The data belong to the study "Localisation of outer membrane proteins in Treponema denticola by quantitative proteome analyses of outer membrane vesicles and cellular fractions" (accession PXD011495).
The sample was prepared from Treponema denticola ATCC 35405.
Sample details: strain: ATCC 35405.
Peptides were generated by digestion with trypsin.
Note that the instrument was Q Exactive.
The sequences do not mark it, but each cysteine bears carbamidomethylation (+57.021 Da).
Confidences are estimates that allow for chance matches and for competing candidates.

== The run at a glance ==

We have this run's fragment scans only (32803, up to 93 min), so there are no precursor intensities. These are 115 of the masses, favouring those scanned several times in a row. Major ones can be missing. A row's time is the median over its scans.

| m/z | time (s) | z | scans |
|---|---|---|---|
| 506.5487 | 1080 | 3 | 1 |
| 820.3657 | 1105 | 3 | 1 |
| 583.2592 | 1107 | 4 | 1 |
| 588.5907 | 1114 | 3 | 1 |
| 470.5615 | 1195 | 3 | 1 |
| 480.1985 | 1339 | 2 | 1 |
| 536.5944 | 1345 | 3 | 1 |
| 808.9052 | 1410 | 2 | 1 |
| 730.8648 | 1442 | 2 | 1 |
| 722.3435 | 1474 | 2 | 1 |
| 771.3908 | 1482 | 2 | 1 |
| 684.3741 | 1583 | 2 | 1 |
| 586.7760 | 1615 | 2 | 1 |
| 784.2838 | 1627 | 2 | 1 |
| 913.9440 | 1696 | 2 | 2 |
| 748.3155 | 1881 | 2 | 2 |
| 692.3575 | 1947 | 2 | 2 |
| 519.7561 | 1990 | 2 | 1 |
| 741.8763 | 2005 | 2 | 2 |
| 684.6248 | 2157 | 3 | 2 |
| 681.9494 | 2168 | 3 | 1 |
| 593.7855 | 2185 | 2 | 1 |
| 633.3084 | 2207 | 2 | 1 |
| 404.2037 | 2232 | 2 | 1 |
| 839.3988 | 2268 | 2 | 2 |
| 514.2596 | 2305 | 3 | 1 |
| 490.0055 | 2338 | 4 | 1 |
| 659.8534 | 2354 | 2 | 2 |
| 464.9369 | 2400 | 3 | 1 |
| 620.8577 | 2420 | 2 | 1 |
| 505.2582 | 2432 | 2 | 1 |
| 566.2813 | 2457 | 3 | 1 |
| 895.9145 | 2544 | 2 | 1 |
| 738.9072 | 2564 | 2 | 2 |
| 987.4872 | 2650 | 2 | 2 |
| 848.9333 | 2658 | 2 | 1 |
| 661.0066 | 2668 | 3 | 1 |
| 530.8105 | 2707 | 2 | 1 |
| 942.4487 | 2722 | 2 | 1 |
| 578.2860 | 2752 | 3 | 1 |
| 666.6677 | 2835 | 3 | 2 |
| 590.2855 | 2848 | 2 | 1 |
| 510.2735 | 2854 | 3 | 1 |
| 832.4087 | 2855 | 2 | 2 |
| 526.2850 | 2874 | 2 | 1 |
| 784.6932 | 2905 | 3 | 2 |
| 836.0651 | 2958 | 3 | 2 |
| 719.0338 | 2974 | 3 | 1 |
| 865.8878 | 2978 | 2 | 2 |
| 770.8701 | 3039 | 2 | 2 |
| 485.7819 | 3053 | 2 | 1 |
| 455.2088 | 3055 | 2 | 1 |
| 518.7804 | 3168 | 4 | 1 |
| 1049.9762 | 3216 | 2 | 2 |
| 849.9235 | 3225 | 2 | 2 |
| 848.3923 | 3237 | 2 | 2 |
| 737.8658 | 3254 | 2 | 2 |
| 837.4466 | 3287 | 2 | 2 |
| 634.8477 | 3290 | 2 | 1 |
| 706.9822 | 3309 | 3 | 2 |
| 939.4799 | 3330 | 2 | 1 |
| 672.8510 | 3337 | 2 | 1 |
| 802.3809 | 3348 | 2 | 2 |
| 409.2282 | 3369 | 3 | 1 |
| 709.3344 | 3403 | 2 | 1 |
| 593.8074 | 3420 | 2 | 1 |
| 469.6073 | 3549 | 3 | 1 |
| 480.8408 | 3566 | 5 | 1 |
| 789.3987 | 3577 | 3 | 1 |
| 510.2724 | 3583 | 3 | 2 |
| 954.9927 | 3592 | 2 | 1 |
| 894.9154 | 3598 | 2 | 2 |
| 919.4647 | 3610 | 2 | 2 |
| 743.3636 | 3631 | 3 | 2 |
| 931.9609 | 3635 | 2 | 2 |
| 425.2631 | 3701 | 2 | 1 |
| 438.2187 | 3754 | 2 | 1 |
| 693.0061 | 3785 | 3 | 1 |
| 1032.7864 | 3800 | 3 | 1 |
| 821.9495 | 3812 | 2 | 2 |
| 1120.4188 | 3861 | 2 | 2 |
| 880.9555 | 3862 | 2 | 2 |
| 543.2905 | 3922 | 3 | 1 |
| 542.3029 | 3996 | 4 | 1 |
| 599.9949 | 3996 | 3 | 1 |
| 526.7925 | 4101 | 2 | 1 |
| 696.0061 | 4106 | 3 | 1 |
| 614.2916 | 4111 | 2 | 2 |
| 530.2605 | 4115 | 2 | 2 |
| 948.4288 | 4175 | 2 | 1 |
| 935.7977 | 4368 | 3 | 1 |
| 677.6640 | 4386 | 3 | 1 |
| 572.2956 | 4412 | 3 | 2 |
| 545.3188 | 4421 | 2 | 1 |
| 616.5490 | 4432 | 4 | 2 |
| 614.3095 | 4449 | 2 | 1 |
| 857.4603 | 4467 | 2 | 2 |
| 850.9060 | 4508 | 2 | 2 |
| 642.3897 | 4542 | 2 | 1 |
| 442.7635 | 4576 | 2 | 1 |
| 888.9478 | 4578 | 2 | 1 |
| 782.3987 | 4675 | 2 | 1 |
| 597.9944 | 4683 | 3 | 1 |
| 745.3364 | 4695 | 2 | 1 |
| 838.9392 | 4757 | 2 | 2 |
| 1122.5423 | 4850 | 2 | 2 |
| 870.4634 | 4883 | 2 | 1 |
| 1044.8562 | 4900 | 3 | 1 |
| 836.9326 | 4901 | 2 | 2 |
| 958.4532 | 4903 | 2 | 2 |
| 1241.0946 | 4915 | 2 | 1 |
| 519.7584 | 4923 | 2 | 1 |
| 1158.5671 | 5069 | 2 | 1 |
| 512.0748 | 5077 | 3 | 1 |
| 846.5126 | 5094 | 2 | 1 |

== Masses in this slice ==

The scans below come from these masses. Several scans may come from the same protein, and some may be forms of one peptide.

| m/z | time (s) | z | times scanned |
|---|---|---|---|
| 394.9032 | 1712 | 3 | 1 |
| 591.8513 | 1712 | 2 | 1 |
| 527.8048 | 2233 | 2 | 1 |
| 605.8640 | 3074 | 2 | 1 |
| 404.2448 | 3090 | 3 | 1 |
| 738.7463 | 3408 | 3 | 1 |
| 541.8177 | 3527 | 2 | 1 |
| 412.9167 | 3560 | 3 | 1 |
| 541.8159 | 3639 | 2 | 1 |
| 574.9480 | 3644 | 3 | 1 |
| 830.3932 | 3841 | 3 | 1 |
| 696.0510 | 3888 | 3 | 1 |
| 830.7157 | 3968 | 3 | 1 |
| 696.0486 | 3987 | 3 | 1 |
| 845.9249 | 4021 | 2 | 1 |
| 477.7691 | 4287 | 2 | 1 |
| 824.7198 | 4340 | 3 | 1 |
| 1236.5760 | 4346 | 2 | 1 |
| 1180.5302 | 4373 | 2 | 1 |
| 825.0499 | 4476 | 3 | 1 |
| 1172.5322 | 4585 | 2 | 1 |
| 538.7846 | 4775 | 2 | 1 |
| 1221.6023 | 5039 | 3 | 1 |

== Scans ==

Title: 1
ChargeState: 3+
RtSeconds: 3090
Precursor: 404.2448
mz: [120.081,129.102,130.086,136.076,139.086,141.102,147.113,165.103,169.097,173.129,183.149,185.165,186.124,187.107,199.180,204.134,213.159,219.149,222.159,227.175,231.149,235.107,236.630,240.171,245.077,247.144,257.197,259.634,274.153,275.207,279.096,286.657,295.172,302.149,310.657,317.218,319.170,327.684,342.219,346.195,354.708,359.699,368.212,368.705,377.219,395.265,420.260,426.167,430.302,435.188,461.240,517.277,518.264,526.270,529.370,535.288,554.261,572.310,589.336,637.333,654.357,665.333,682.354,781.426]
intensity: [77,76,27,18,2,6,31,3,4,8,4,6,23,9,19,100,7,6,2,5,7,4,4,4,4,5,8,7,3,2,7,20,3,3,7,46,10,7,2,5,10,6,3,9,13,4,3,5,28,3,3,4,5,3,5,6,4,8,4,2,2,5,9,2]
Proposed peptide: KKYDFVLLGK (confident, 99%)
Protein: Protease complex-associated polypeptide (prcA, F7ITJ4)
Explained peaks:
120.081,imm(F)
129.102,b2^2
130.086,y1-NH3
136.076,imm(Y)
147.113,y1
185.165,int VL-CO
186.124,y2-H2O
187.107,y2-NH3
199.180,int LL-CO
204.134,y2
213.159,int VL
219.149,int FV-CO
227.175,int LL
240.171,b2-NH3
247.144,int FV
257.197,b2
259.634,b4-NH3^2
279.096,int YD
317.218,y3
420.260,b3
426.167,int YDF
430.302,y4
517.277,b4-H2O
518.264,b4-NH3
529.370,y5
535.288,b4
554.261,int KYDF
654.357,a5
665.333,b5-NH3
682.354,b5
781.426,b6

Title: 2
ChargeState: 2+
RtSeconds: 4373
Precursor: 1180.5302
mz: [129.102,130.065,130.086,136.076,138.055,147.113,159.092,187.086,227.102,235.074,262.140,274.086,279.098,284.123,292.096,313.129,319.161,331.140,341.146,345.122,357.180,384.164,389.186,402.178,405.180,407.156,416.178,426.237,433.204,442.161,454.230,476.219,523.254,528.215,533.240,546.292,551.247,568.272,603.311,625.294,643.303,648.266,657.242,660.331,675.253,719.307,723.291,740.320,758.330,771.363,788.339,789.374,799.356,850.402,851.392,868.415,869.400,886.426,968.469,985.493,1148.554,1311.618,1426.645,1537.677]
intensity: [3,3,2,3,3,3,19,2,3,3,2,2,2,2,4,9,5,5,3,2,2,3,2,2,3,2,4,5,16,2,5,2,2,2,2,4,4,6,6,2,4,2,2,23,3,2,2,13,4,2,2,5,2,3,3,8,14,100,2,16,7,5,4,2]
Proposed peptide: GSWAGSM[+15.9949]LQDYYVPEGGLNGDK (confident, 99%)
Protein: Protease complex-associated polypeptide (prcA, F7ITJ4)
Explained peaks:
129.102,y1-H2O
130.086,y1-NH3
136.076,imm(Y)
147.113,y1
159.092,imm(W)
227.102,int PE
235.074,int SM[+15.9949]
262.140,y2
274.086,int GSM[+15.9949]-H2O
279.098,int DY
284.123,int PEG
292.096,int GSM[+15.9949]
313.129,b3-H2O
319.161,y3
331.140,b3
341.146,int PEGG
384.164,b4-H2O
389.186,int M[+15.9949]LQ
402.178,b4
405.180,int GSM[+15.9949]L
407.156,int QDY
416.178,y4-NH3
433.204,y4
442.161,int DYY
454.230,int PEGGL
476.219,int SM[+15.9949]LQ
523.254,int YYVP
528.215,b6-H2O
546.292,y5
568.272,int PEGGLN
603.311,y6
643.303,y7-NH3
660.331,y7
675.253,b7-H2O
771.363,y8-H2O
788.339,b8-H2O
789.374,y8
868.415,y9-H2O
869.400,y9-NH3
886.426,y9
968.469,y10-NH3
985.493,y10
1148.554,y11
1311.618,y12
1426.645,y13
1537.677,y14-NH3

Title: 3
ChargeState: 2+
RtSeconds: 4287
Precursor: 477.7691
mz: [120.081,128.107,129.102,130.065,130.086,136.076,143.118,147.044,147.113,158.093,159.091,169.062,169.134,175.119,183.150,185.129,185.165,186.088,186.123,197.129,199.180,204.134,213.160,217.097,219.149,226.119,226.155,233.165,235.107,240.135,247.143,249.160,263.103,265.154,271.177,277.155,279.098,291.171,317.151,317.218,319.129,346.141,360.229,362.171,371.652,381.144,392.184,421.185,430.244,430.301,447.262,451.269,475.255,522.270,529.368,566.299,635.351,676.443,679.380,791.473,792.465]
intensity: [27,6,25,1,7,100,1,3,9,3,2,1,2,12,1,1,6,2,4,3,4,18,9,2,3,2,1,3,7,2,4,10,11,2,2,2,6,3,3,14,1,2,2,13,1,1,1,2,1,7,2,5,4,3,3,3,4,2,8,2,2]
Relative to scan 1, the neutral mass is about 256.19 Da lighter. Shared peaks include that scan's y1, y2, y3, y4 and y5. Moved by the same mass: scan 1's b4 to 279.098 (b2 here).
Proposed peptide: YDFVLLGK (confident, 99%)
Protein: Protease complex-associated polypeptide (prcA, F7ITJ4)
Explained peaks:
120.081,imm(F)
129.102,y1-H2O
130.086,y1-NH3
136.076,imm(Y)
147.113,y1
185.165,int VL-CO
186.123,y2-H2O
204.134,y2
213.160,int VL
219.149,int FV-CO
235.107,int DF-CO
247.143,int FV
263.103,int DF
279.098,b2
317.218,y3
360.229,int FVL
362.171,int DFV
430.301,y4
475.255,int DFVL
529.368,y5
676.443,y6
791.473,y7

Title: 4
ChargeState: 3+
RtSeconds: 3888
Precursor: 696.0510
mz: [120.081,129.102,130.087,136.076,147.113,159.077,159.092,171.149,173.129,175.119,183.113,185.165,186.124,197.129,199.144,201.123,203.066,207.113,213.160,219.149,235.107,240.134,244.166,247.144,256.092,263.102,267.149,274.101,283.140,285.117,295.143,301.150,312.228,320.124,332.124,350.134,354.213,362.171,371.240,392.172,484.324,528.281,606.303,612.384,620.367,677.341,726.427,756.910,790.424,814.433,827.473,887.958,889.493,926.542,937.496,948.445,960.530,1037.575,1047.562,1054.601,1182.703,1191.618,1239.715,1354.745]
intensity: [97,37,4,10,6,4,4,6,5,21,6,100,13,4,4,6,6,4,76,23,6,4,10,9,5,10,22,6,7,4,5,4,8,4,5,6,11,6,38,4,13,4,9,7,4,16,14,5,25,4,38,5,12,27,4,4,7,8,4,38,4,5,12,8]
Proposed peptide: LVVFDSADGKQVTNQLPVR (confident, 99%)
Protein: Protease complex-associated polypeptide (prcA, F7ITJ4)
Explained peaks:
120.081,imm(F)
159.077,int SA
171.149,int VV-CO
173.129,int VT-CO
175.119,y1
183.113,int VT-H2O
185.165,a2
186.124,y3^2
197.129,int PV
199.144,int VV
201.123,int VT
203.066,int DS
213.160,b2
219.149,int VF-CO
235.107,int FD-CO
247.144,int VF
256.092,int DSA-H2O
263.102,int FD
274.101,int DSA
301.150,int DGK
312.228,b3
332.124,int FDS-H2O
350.134,int FDS
354.213,y3-NH3
362.171,int VFD
371.240,y3
484.324,y4
612.384,y5
620.367,y11^2
726.427,y6
756.910,y14^2
827.473,y7
887.958,y16^2
926.542,y8
937.496,y17^2
1037.575,y9-NH3
1054.601,y9
1182.703,y10
1239.715,y11
1354.745,y12

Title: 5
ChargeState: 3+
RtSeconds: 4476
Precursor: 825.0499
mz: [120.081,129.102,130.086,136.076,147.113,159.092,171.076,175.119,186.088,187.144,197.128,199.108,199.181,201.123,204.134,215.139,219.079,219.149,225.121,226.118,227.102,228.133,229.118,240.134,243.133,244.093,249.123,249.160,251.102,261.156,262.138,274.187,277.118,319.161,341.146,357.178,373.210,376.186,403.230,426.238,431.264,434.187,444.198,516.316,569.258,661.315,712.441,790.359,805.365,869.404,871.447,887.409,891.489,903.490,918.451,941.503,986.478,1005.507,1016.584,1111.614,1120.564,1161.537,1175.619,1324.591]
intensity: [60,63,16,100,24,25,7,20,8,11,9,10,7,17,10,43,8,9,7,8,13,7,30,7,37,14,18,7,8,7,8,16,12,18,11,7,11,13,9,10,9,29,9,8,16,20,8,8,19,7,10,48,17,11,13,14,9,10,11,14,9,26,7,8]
Against scan 2, this peptide measures about 113.08 Da heavier. Shared peaks include scan 2's y1, y2 and y3.
Proposed peptide: KGSWAGSMLQDYYVPEGGLN[+0.9840]GDK (confident, 99%)
Protein: Protease complex-associated polypeptide (prcA, F7ITJ4)
Explained peaks:
129.102,y1-H2O
130.086,y1-NH3
136.076,imm(Y)
147.113,y1
159.092,imm(W)
228.133,int GGL
244.093,int EGG
262.138,y2
319.161,y3
341.146,int PEGG
357.178,int LQD
434.187,y4
569.258,int PEGGLN[+0.9840]
661.315,y7
790.359,y8
805.365,b8
869.404,y9-H2O
887.409,y9
918.451,b9
986.478,y10
1161.537,b11
1324.591,b12

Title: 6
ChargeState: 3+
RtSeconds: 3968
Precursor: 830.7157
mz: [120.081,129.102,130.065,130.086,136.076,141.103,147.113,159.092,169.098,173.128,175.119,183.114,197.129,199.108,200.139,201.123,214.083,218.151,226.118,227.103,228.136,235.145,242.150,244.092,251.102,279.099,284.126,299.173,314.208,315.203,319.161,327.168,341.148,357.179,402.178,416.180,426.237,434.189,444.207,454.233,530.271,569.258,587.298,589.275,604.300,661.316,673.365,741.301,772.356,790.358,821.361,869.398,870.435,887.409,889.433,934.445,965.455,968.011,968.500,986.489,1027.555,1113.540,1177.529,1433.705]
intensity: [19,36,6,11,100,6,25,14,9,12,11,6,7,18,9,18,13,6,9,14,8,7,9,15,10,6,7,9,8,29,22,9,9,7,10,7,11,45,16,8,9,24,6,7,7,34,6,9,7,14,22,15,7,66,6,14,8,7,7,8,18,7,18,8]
Proposed peptide: KGSWAGSM[+15.9949]LQDYYVPEGGLN[+0.9840]GDK isolated at M+1 (probable, 85%)
Protein: Protease complex-associated polypeptide (prcA, F7ITJ4)
Explained peaks:
129.102,y1-H2O
130.086,y1-NH3
136.076,imm(Y)
147.113,y1
159.092,imm(W)
169.098,b2-NH3
197.129,int VP
199.108,int PE-CO
227.103,int PE
228.136,int GGL
242.150,int LQ
244.092,int QD
251.102,int DY-CO
279.099,int DY
284.126,int PEG
319.161,y3
341.148,int PEGG
357.179,int LQD
402.178,b8-H2O^2
416.180,y4-H2O
434.189,y4
444.207,y9^2
530.271,b5
569.258,int PEGGLN[+0.9840]
587.298,b6
589.275,b11^2
604.300,y6
661.316,y7
790.358,y8
821.361,b8
869.398,y9-H2O
887.409,y9
934.445,b9
1113.540,b11-CH4SO
1177.529,b11

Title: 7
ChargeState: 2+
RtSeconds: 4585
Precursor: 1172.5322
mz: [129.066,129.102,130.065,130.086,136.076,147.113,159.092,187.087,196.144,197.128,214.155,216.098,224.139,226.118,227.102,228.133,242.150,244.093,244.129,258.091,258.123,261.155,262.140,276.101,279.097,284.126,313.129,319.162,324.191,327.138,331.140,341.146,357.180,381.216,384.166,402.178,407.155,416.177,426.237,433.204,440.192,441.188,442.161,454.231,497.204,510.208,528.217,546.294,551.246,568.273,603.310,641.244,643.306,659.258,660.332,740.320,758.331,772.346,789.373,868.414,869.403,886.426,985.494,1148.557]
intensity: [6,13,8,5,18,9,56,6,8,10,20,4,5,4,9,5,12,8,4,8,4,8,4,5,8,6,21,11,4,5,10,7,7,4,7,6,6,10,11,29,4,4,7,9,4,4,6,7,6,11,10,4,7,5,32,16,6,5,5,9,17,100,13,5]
Relative to scan 2, this peptide measures about 16.00 Da lighter. The peaks in common include scan 2's y3, y4, y6, y7, y8, y9, y10 and y11.
Proposed peptide: GSWAGSMLQDYYVPEGGLNGDK (confident, 99%)
Protein: Protease complex-associated polypeptide (prcA, F7ITJ4)
Explained peaks:
129.066,int AG
129.102,y1-H2O
130.086,y1-NH3
136.076,imm(Y)
147.113,y1
159.092,imm(W)
197.128,int VP
214.155,int LQ-CO
216.098,int AGS
227.102,int PE
228.133,int LN
242.150,int LQ
244.093,int QD
244.129,y2-H2O
258.091,int GSM-H2O
258.123,int WA
262.140,y2
276.101,int GSM
279.097,int DY
284.126,int PEG
313.129,b3-H2O
319.162,y3
331.140,b3
341.146,int PEGG
384.166,b4-H2O
402.178,b4
407.155,int QDY
416.177,y4-NH3
433.204,y4
441.188,b5-H2O
442.161,int DYY
454.231,int PEGGL
528.217,b6-H2O
568.273,int PEGGLN
603.310,y6
643.306,y7-NH3
659.258,b7-H2O
660.332,y7
772.346,b8-H2O
789.373,y8
868.414,y9-H2O
869.403,y9-NH3
886.426,y9
985.494,y10
1148.557,y11

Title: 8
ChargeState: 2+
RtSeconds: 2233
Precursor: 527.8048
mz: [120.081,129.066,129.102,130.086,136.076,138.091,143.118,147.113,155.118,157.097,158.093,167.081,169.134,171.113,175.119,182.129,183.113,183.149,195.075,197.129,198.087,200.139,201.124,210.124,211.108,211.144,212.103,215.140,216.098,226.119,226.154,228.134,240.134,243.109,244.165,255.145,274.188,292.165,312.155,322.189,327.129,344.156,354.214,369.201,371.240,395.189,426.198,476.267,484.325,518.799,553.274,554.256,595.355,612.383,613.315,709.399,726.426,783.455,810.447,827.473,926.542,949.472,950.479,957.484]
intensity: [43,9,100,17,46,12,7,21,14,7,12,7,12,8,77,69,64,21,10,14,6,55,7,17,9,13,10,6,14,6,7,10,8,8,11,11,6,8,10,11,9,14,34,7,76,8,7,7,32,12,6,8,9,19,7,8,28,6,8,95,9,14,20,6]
Against scan 4, this peptide measures about 1031.54 Da lighter. The peaks in common include that scan's y1, y3, y4, y5, y6, y7 and y8.
Proposed peptide: QVTNQLPVR (confident, 99%)
Protein: Protease complex-associated polypeptide (prcA, F7ITJ4)
Explained peaks:
158.093,y1-NH3
169.134,int PV-CO
175.119,y1
183.113,int VT-H2O
183.149,int LP-CO
197.129,int PV
198.087,int TN-H2O
200.139,a2
201.124,int VT
210.124,b2-H2O
211.108,b2-NH3
211.144,int LP
216.098,int TN
228.134,b2
243.109,int NQ
274.188,y2
312.155,b3-NH3
344.156,int TNQ
354.214,y3-NH3
371.240,y3
426.198,b4-NH3
484.325,y4
518.799,parent-H2O^2
553.274,b5-H2O
554.256,b5-NH3
595.355,y5-NH3
612.383,y5
709.399,y6-NH3
726.426,y6
810.447,y7-NH3
827.473,y7
926.542,y8

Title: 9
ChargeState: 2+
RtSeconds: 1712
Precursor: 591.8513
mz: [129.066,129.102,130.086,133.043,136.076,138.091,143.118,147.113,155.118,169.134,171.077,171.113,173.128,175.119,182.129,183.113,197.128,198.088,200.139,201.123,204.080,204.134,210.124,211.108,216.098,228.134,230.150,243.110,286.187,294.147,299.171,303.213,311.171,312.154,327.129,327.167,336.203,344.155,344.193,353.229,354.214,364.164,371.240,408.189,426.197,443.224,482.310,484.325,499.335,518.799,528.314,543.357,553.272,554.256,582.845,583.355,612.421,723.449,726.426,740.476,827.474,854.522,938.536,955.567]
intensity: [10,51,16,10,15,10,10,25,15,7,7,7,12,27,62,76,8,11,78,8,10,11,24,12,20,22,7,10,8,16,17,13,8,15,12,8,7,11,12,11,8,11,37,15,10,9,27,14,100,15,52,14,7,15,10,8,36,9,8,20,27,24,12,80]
Compared with scan 8, this peptide measures about 128.09 Da heavier. Recurring here: that scan's b2. Moved by the same mass: that scan's y1 to 303.213 (y2 here), y3 to 499.335 (y4 here), y4 to 612.421 (y5 here), y5 to 740.476 (y6 here), y6 to 854.522 (y7 here).
Proposed peptide: QVTNQLPVRK (confident, 99%)
Protein: Protease complex-associated polypeptide (prcA, F7ITJ4)
Explained peaks:
129.102,y1-H2O
130.086,y1-NH3
147.113,y1
169.134,int PV-CO
173.128,int VT-CO
183.113,int VT-H2O
197.128,int PV
198.088,int TN-H2O
200.139,a2
201.123,int VT
210.124,b2-H2O
211.108,b2-NH3
216.098,int TN
228.134,b2
243.110,int NQ
286.187,y2-NH3
303.213,y2
311.171,b3-H2O
312.154,b3-NH3
344.155,int TNQ
353.229,int PVR
426.197,b4-NH3
443.224,b4
482.310,y4-NH3
499.335,y4
518.799,b9^2
553.272,b5-H2O
554.256,b5-NH3
582.845,parent-H2O^2
612.421,y5
723.449,y6-NH3
740.476,y6
854.522,y7
938.536,y8-NH3
955.567,y8

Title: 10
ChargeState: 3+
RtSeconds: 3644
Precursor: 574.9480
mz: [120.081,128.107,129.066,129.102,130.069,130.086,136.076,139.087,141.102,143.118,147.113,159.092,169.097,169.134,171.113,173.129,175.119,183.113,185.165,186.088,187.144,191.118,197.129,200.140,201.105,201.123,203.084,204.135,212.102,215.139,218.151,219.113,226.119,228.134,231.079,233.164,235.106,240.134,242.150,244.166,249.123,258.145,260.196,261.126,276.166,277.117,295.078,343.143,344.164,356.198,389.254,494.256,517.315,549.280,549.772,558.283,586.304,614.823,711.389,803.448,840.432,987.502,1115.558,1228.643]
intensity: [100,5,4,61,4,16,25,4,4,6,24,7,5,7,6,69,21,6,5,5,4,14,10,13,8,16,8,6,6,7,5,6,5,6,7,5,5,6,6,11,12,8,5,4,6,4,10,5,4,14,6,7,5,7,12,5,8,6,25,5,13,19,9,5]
Proposed peptide: SLM[+15.9949]M[+15.9949]LQFEHGQITR (confident, 99%)
Protein: Protease complex-associated polypeptide (prcA, F7ITJ4)
Explained peaks:
120.081,imm(F)
173.129,a2
175.119,y1
183.113,b2-H2O
186.088,int GQ
187.144,int IT-CO
197.129,int IT-H2O
201.123,b2
215.139,int IT
242.150,int LQ
249.123,int FE-CO
261.126,int LM[+15.9949]
276.166,y2
277.117,int FE
295.078,int M[+15.9949]M[+15.9949]
356.198,y6^2
389.254,y3
494.256,y8^2
517.315,y4
549.280,y9-H2O^2
549.772,y9-NH3^2
558.283,y9^2
614.823,y10^2
711.389,y6
840.432,y7
987.502,y8
1115.558,y9
1228.643,y10

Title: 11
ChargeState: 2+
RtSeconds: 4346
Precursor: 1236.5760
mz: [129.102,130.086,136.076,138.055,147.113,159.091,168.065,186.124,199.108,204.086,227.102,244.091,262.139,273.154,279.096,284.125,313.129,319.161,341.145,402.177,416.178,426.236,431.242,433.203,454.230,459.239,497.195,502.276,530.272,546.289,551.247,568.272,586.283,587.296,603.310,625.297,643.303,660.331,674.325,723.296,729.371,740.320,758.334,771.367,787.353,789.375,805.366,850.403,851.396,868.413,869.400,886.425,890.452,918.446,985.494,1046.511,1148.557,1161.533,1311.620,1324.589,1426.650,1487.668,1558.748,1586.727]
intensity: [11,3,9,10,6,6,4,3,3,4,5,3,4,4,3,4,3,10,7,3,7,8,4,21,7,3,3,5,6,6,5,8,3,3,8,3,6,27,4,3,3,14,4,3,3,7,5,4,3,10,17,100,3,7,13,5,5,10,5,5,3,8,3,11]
Compared with scan 5, this peptide measures about 0.99 Da lighter. Shared peaks include that scan's b8, b9, b11, b12, y1, y2 and y3. Moved by the same mass: scan 5's y4 to 433.203, y7 to 660.331, y8 to 789.375, y9 to 886.425, y10 to 985.494.
Proposed peptide: KGSWAGSMLQDYYVPEGGLNGDK (confident, 99%)
Protein: Protease complex-associated polypeptide (prcA, F7ITJ4)
Explained peaks:
129.102,y1-H2O
130.086,y1-NH3
136.076,imm(Y)
147.113,y1
159.091,imm(W)
186.124,b2
199.108,int PE-CO
227.102,int PE
244.091,int QD
262.139,y2
273.154,b3
279.096,int DY
284.125,int PEG
319.161,y3
341.145,int PEGG
402.177,int GSWA
416.178,y4-NH3
431.242,a4
433.203,y4
454.230,int PEGGL
459.239,b4
502.276,a5
530.272,b5
546.289,y5
568.272,int PEGGLN
586.283,y6-NH3
587.296,b6
603.310,y6
643.303,y7-NH3
660.331,y7
674.325,b7
771.367,y8-H2O
787.353,b8-H2O
789.375,y8
805.366,b8
868.413,y9-H2O
869.400,y9-NH3
886.425,y9
890.452,a9
918.446,b9
985.494,y10
1046.511,b10
1148.557,y11
1161.533,b11
1311.620,y12
1324.589,b12
1426.650,y13
1487.668,b13
1586.727,b14

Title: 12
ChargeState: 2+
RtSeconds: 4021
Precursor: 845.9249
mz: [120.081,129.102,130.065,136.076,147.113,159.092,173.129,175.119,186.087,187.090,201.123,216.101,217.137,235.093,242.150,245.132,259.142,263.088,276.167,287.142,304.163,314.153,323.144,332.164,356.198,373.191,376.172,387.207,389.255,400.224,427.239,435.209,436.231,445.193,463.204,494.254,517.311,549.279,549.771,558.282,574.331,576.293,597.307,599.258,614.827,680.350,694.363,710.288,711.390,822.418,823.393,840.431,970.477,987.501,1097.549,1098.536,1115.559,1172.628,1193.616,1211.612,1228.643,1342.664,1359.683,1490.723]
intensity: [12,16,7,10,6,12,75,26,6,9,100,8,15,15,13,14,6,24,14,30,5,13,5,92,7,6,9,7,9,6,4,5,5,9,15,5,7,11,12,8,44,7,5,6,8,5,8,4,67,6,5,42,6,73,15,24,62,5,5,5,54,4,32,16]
Compared with scan 10, the neutral mass is about 31.99 Da lighter. Shared peaks include that scan's y6, y7, y8, y8^2, y9, y9^2, y10 and y10^2.
Proposed peptide: SLMMLQFEHGQITR (confident, 99%)
Protein: Protease complex-associated polypeptide (prcA, F7ITJ4)
Explained peaks:
120.081,imm(F)
173.129,a2
175.119,y1
186.087,int GQ
201.123,b2
217.137,int LM-CO
235.093,int MM-CO
242.150,int LQ
245.132,int LM
259.142,y2-NH3
263.088,int MM
276.167,y2
314.153,b3-H2O
323.144,int HGQ
332.164,b3
373.191,int MLQ
376.172,int LMM
389.255,y3
435.209,a4
436.231,int HGQI
445.193,b4-H2O
463.204,b4
494.254,y8^2
517.311,y4
549.279,y9-H2O^2
549.771,y9-NH3^2
558.282,y9^2
574.331,y5
576.293,b5
614.827,y10^2
680.350,y11^2
694.363,y6-NH3
711.390,y6
822.418,y7-H2O
840.431,y7
970.477,y8-NH3
987.501,y8
1097.549,y9-H2O
1098.536,y9-NH3
1115.559,y9
1211.612,y10-NH3
1228.643,y10
1342.664,y11-NH3
1359.683,y11
1490.723,y12

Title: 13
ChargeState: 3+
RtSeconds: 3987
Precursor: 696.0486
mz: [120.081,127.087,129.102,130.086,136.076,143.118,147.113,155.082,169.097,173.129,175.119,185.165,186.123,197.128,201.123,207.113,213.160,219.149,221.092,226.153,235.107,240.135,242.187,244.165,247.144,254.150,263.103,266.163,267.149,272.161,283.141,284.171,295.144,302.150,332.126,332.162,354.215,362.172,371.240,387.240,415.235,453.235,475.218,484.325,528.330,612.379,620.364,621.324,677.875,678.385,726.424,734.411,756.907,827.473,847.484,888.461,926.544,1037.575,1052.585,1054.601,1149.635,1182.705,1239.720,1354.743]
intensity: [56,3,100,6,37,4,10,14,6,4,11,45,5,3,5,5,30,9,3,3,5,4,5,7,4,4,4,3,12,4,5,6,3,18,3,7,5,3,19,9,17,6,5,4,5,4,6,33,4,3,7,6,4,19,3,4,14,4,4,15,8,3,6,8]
The same precursor as scan 4, but 2 min later. The peaks in common include scan 4's y7, y8, y9, y10, y11, y11^2, y12 and y14^2.
Proposed peptide: LVVFDSADGKQVTNQLPVR (confident, 99%)
Protein: Protease complex-associated polypeptide (prcA, F7ITJ4)
Explained peaks:
120.081,imm(F)
173.129,int VT-CO
175.119,y1
185.165,a2
186.123,y3^2
197.128,int PV
201.123,int VT
213.160,b2
219.149,int VF-CO
235.107,int FD-CO
247.144,int VF
263.103,int FD
354.215,y3-NH3
362.172,int VFD
371.240,y3
484.325,y4
612.379,y5
620.364,y11^2
621.324,b12-H2O^2
677.875,y12^2
726.424,y6
756.907,y14^2
827.473,y7
926.544,y8
1037.575,y9-NH3
1054.601,y9
1182.705,y10
1239.720,y11
1354.743,y12

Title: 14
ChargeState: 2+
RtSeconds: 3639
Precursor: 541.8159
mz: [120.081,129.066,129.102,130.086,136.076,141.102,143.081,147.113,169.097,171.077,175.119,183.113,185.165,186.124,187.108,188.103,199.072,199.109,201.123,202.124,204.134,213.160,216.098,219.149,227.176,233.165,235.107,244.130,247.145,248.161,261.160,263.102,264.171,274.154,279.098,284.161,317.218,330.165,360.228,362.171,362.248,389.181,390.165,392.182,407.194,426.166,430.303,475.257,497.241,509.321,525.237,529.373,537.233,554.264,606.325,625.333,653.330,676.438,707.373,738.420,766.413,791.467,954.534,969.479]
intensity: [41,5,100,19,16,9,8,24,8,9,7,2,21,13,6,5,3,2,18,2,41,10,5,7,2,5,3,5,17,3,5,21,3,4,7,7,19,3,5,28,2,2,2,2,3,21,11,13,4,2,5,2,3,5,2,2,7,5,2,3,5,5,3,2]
Against scan 3, this peptide measures about 128.09 Da heavier. The peaks in common include scan 3's y1, y2, y3, y4, y5, y6 and y7. Moved by the same mass: that scan's b2 to 407.194 (b3 here).
Proposed peptide: KYDFVLLGK (confident, 99%)
Protein: Protease complex-associated polypeptide (prcA, F7ITJ4)
Explained peaks:
120.081,imm(F)
129.102,y1-H2O
130.086,y1-NH3
136.076,imm(Y)
147.113,y1
186.124,y2-H2O
187.108,y2-NH3
204.134,y2
264.171,a2
274.154,b2-H2O
317.218,y3
360.228,int FVL
362.171,int DFV
389.181,b3-H2O
390.165,b3-NH3
407.194,b3
426.166,int YDF
430.303,y4
475.257,int DFVL
525.237,int YDFV
529.373,y5
537.233,b4-NH3
554.264,b4
625.333,a5
653.330,b5
676.438,y6
738.420,a6
766.413,b6
791.467,y7
954.534,y8

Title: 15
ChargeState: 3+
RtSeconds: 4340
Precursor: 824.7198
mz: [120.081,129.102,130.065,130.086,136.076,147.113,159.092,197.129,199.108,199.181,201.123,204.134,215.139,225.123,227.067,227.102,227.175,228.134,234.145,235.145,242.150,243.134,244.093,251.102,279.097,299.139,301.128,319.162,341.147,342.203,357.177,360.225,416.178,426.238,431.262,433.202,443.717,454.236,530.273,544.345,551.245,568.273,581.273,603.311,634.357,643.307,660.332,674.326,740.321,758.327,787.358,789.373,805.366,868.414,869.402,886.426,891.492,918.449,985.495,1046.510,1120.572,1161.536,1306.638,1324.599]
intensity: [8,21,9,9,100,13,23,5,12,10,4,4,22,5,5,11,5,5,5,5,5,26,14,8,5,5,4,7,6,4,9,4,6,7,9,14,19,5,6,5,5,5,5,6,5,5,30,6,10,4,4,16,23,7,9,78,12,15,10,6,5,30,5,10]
Same neutral mass as scan 11, in a different charge state and at about the same time. Shared peaks include that scan's y1, y3, y4, y6, y7, y8, y9 and y10.
Proposed peptide: KGSWAGSMLQDYYVPEGGLNGDK (confident, 99%)
Protein: Protease complex-associated polypeptide (prcA, F7ITJ4)
Explained peaks:
129.102,y1-H2O
130.086,y1-NH3
136.076,imm(Y)
147.113,y1
159.092,imm(W)
197.129,int VP
199.108,int PE-CO
227.102,int PE
228.134,int LN
242.150,int LQ
244.093,int QD
251.102,int DY-CO
279.097,int DY
319.162,y3
341.147,int PEGG
357.177,int LQD
416.178,y4-NH3
433.202,y4
443.717,y9^2
530.273,b5
568.273,int PEGGLN
581.273,b11^2
603.311,y6
643.307,y7-NH3
660.332,y7
674.326,b7
787.358,b8-H2O
789.373,y8
805.366,b8
868.414,y9-H2O
869.402,y9-NH3
886.426,y9
918.449,b9
985.495,y10
1046.510,b10
1161.536,b11
1324.599,b12

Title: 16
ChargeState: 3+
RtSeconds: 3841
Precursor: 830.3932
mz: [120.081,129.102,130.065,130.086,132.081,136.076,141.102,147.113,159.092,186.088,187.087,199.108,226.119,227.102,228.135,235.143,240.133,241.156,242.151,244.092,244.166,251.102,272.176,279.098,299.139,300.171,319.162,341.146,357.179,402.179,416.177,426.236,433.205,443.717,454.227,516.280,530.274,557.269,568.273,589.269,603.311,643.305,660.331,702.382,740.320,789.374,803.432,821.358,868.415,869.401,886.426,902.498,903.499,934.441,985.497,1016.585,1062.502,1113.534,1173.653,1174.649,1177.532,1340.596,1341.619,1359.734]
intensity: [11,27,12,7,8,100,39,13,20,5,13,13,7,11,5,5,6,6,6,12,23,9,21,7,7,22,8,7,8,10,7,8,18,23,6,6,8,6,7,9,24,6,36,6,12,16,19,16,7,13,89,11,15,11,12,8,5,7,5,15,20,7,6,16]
Proposed peptide: KGSWAGSM[+15.9949]LQDYYVPEGGLNGDK isolated at M+1 (probable, 90%)
Protein: Protease complex-associated polypeptide (prcA, F7ITJ4)
Explained peaks:
129.102,y1-H2O
130.086,y1-NH3
136.076,imm(Y)
147.113,y1
159.092,imm(W)
199.108,int PE-CO
227.102,int PE
228.135,int LN
242.151,int LQ
244.092,int QD
251.102,int DY-CO
279.098,int DY
319.162,y3
341.146,int PEGG
357.179,int LQD
402.179,b8-H2O^2
416.177,y4-NH3
433.205,y4
443.717,y9^2
454.227,int PEGGL
530.274,b5
568.273,int PEGGLN
589.269,b11^2
603.311,y6
643.305,y7-NH3
660.331,y7
789.374,y8
821.358,b8
868.415,y9-H2O
869.401,y9-NH3
886.426,y9
934.441,b9
985.497,y10
1062.502,b10
1113.534,b11-CH4SO
1177.532,b11
1340.596,b12

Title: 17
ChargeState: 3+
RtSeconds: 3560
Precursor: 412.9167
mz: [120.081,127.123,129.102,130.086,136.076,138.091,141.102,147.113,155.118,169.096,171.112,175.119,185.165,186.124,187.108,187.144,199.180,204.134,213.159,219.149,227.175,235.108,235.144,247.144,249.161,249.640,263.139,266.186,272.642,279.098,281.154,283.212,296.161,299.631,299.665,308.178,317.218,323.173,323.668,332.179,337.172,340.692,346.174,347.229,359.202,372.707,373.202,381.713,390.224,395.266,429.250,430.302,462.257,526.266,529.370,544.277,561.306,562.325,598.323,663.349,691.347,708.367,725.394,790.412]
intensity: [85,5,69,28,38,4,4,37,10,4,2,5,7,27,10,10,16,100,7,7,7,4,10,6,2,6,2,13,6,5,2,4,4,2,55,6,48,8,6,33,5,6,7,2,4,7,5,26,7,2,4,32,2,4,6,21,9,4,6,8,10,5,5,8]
Compared with scan 1, this peptide measures about 26.02 Da heavier. The peaks in common include scan 1's y1, y2, y3, y4 and y5. Shifted by that mass: scan 1's b2 to 283.212, b4 to 561.306, b5 to 708.367.
Proposed peptide: [+26.0157]-KKYDFVLLGK (probable, 90%)
Protein: Protease complex-associated polypeptide (prcA, F7ITJ4)
Explained peaks:
120.081,imm(F)
127.123,a1
129.102,y1-H2O
130.086,y1-NH3
136.076,imm(Y)
147.113,y1
155.118,b1
171.112,int LG
185.165,int VL-CO
186.124,y2-H2O
187.108,y2-NH3
199.180,int LL-CO
204.134,y2
213.159,int VL
219.149,int FV-CO
227.175,int LL
247.144,int FV
266.186,b2-NH3
272.642,b4-NH3^2
279.098,int YD
281.154,b4^2
283.212,b2
317.218,y3
346.174,b5-NH3^2
429.250,b3-NH3
430.302,y4
529.370,y5
544.277,b4-NH3
561.306,b4
691.347,b5-NH3
708.367,b5
790.412,b6-NH3

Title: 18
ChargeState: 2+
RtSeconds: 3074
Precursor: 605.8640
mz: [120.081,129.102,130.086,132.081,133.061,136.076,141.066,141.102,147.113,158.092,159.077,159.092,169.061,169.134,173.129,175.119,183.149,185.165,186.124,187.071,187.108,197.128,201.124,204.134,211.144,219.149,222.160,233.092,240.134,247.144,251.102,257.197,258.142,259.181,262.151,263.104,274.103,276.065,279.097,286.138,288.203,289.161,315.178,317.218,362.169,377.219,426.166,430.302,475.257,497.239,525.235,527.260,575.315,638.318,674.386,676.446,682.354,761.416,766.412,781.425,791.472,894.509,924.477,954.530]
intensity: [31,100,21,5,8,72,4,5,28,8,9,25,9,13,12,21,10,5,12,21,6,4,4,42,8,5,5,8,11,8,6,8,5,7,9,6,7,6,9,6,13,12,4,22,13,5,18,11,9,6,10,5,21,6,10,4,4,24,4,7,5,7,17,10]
Same neutral mass as scan 1, in a different charge state and at about the same time. Recurring here: scan 1's b2, b5, b6, y1, y2, y3 and y4.
Proposed peptide: KKYDFVLLGK (confident, 99%)
Protein: Protease complex-associated polypeptide (prcA, F7ITJ4)
Explained peaks:
120.081,imm(F)
129.102,y1-H2O
130.086,y1-NH3
136.076,imm(Y)
147.113,y1
186.124,y2-H2O
187.108,y2-NH3
204.134,y2
257.197,b2
317.218,y3
362.169,int DFV
426.166,int YDF
430.302,y4
475.257,int DFVL
525.235,int YDFV
676.446,y6
682.354,b5
781.425,b6
791.472,y7
894.509,b7
954.530,y8

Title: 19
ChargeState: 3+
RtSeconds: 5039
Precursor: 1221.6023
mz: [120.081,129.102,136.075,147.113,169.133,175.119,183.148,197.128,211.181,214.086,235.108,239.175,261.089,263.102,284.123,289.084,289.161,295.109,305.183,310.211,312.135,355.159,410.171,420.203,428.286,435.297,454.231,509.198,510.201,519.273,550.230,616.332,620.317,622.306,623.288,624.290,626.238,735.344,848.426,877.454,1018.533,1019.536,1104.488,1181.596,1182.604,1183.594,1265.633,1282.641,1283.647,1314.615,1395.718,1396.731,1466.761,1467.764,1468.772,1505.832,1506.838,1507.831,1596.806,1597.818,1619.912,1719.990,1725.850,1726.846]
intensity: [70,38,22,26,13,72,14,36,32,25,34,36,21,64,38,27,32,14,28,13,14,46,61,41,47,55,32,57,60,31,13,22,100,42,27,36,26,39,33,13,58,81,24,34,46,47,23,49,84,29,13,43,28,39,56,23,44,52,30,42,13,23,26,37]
Proposed peptide: SASEPEKDPYPIPADAVSVEITVSDSVSGTLVDGTK isolated at M+2 (probable, 90%)
Protein: Protease complex-associated polypeptide (prcA, F7ITJ4)
Explained peaks:
129.102,y1-H2O
136.075,imm(Y)
147.113,y1
305.183,y3
420.203,y4
519.273,y5
877.454,y9
1104.488,b10
1265.633,y13
1314.615,b12
1466.761,y29^2

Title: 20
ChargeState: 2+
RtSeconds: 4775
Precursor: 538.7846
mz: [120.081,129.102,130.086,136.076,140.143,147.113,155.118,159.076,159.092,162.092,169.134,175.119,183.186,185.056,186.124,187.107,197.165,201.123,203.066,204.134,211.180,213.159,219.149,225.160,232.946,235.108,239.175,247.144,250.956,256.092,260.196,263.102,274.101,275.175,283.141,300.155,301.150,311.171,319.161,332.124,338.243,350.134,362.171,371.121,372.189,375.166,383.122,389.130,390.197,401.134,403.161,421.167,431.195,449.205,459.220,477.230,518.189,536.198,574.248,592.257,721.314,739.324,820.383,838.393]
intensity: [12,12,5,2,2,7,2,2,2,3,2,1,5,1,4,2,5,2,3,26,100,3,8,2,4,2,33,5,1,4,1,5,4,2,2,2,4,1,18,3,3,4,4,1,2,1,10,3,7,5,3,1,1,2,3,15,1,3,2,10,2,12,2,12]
Proposed peptide: [+26.0157]-LVVFDSADGK (probable, 85%)
Protein: Protease complex-associated polypeptide (prcA, F7ITJ4)
Explained peaks:
120.081,imm(F)
129.102,y1-H2O
130.086,y1-NH3
147.113,y1
159.076,int SA
185.056,int DS-H2O
186.124,y2-H2O
187.107,y2-NH3
203.066,int DS
204.134,y2
211.180,a2
219.149,int VF-CO
235.108,int FD-CO
239.175,b2
247.144,int VF
256.092,int DSA-H2O
263.102,int FD
274.101,int DSA
301.150,y3-H2O
319.161,y3
332.124,int FDS-H2O
338.243,b3
350.134,int FDS
362.171,int VFD
372.189,y4-H2O
389.130,int DSAD
390.197,y4
449.205,int VFDS
459.220,y5-H2O
477.230,y5
574.248,y6-H2O
592.257,y6
721.314,y7-H2O
739.324,y7
820.383,y8-H2O
838.393,y8

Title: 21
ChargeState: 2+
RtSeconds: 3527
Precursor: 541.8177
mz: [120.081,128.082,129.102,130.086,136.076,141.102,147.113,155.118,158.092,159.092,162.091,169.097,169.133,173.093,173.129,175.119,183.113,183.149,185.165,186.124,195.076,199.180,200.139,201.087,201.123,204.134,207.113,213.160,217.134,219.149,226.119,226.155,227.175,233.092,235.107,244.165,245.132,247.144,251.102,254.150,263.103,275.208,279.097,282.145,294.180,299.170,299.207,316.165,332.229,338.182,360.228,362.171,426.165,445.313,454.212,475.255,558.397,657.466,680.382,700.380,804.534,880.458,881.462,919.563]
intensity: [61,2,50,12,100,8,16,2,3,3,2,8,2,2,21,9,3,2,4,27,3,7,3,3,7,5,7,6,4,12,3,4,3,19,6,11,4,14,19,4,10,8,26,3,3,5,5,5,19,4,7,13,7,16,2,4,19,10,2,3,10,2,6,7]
Compared with scan 3, this peptide measures about 128.10 Da heavier. Recurring here: scan 3's b2 and y1. Moved by the same mass: that scan's y2 to 332.229 (y3 here), y3 to 445.313 (y4 here), y4 to 558.397 (y5 here), y5 to 657.466 (y6 here), y6 to 804.534 (y7 here).
Proposed peptide: YDFVLLGKK (confident, 99%)
Protein: Protease complex-associated polypeptide (prcA, F7ITJ4)
Explained peaks:
120.081,imm(F)
129.102,y1-H2O
130.086,y1-NH3
136.076,imm(Y)
147.113,y1
185.165,int VL-CO
186.124,int GK
199.180,int LL-CO
213.160,int VL
219.149,int FV-CO
227.175,int LL
235.107,int DF-CO
247.144,int FV
251.102,a2
263.103,int DF
275.208,y2
279.097,b2
299.207,int LGK
332.229,y3
360.228,int FVL
362.171,int DFV
426.165,b3
445.313,y4
475.255,int DFVL
558.397,y5
657.466,y6
804.534,y7
919.563,y8

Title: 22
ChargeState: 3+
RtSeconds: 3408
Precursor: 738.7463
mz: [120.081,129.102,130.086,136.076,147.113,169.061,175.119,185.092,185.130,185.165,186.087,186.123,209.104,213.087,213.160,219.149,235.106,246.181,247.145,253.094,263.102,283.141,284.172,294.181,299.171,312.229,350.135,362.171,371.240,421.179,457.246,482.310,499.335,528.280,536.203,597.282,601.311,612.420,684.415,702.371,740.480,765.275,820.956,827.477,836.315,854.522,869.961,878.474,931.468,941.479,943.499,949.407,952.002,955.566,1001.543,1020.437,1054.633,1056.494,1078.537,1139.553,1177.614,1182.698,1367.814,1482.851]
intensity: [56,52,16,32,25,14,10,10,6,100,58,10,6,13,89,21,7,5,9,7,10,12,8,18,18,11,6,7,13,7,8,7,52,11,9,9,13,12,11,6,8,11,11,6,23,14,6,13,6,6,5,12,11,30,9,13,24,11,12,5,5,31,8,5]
Against scan 4, this peptide measures about 128.09 Da heavier. Shared peaks include that scan's b2 and b3. Moved by the same mass: that scan's y3 to 499.335 (y4 here), y4 to 612.420 (y5 here), y5 to 740.480 (y6 here), y6 to 854.522 (y7 here), y7 to 955.566 (y8 here).
Proposed peptide: LVVFDSADGKQVTNQLPVRK (confident, 99%)
Protein: Protease complex-associated polypeptide (prcA, F7ITJ4)
Explained peaks:
120.081,imm(F)
129.102,y1-H2O
130.086,y1-NH3
147.113,y1
185.165,a2
186.123,int GK
213.160,b2
219.149,int VF-CO
235.106,int FD-CO
247.145,int VF
263.102,int FD
312.229,b3
350.135,int FDS
362.171,int VFD
482.310,y4-NH3
499.335,y4
612.420,y5
684.415,y12^2
740.480,y6
820.956,y15^2
854.522,y7
869.961,y16-NH3^2
878.474,y16^2
943.499,y17-NH3^2
952.002,y17^2
955.566,y8
1001.543,y18^2
1054.633,y9
1182.698,y10
1367.814,y12
1482.851,y13

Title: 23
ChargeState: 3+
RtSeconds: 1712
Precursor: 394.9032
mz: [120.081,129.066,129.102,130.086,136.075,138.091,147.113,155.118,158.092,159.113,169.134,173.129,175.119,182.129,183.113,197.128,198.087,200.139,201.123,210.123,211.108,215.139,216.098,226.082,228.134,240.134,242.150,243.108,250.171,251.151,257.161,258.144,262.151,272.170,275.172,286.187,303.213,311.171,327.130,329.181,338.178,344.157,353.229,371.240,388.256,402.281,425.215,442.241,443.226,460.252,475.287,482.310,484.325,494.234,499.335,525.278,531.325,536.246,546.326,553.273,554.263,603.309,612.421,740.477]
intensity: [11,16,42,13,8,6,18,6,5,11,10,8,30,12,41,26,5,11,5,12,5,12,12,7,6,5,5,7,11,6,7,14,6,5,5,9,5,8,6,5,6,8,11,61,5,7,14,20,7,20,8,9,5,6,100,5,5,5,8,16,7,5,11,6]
Same neutral mass as scan 9, in a different charge state and at about the same time. The peaks in common include that scan's b2, b4, y1, y2, y4, y5 and y6.
Proposed peptide: QVTNQLPVRK (confident, 99%)
Protein: Protease complex-associated polypeptide (prcA, F7ITJ4)
Explained peaks:
129.102,y1-H2O
130.086,y1-NH3
147.113,y1
200.139,a2
210.123,b2-H2O
211.108,b2-NH3
228.134,b2
250.171,y4^2
286.187,y2-NH3
303.213,y2
311.171,b3-H2O
329.181,b3
344.157,int TNQ
353.229,int PVR
402.281,y3
425.215,b4-H2O
443.226,b4
482.310,y4-NH3
499.335,y4
553.273,b5-H2O
612.421,y5
740.477,y6

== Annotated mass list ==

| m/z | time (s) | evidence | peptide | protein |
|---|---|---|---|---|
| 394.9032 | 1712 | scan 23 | QVTNQLPVRK | prcA |
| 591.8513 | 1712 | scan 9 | QVTNQLPVRK | prcA |
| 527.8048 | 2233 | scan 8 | QVTNQLPVR | prcA |
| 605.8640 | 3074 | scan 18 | KKYDFVLLGK | prcA |
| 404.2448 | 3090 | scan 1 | KKYDFVLLGK | prcA |
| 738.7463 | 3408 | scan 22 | LVVFDSADGKQVTNQLPVRK | prcA |
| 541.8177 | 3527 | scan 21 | YDFVLLGKK | prcA |
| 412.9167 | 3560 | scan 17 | [+26.0157]-KKYDFVLLGK | prcA |
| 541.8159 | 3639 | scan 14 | KYDFVLLGK | prcA |
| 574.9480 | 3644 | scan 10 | SLM[+15.9949]M[+15.9949]LQFEHGQITR | prcA |
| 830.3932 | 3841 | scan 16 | KGSWAGSM[+15.9949]LQDYYVPEGGLNGDK isolated at M+1 | prcA |
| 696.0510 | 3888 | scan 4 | LVVFDSADGKQVTNQLPVR | prcA |
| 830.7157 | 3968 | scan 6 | KGSWAGSM[+15.9949]LQDYYVPEGGLN[+0.9840]GDK isolated at M+1 | prcA |
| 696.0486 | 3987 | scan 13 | LVVFDSADGKQVTNQLPVR | prcA |
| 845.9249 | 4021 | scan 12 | SLMMLQFEHGQITR | prcA |
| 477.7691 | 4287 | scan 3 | YDFVLLGK | prcA |
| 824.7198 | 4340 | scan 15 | KGSWAGSMLQDYYVPEGGLNGDK | prcA |
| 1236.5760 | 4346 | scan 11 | KGSWAGSMLQDYYVPEGGLNGDK | prcA |
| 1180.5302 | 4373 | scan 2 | GSWAGSM[+15.9949]LQDYYVPEGGLNGDK | prcA |
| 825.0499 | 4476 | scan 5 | KGSWAGSMLQDYYVPEGGLN[+0.9840]GDK | prcA |
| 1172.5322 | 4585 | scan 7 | GSWAGSMLQDYYVPEGGLNGDK | prcA |
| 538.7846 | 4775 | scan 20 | [+26.0157]-LVVFDSADGK | prcA |
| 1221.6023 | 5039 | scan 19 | SASEPEKDPYPIPADAVSVEITVSDSVSGTLVDGTK isolated at M+2 | prcA |

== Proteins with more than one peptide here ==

- Scans 1, 2, 3, 4, 5, 6, 7, 8, 9, 10, 11, 12, 13, 14, 15, 16, 17, 18, 19, 20, 21, 22 and 23: 13 peptides of Protease complex-associated polypeptide (prcA, F7ITJ4). These scans cover residues 29-84 and 95-141 of its 639 residues.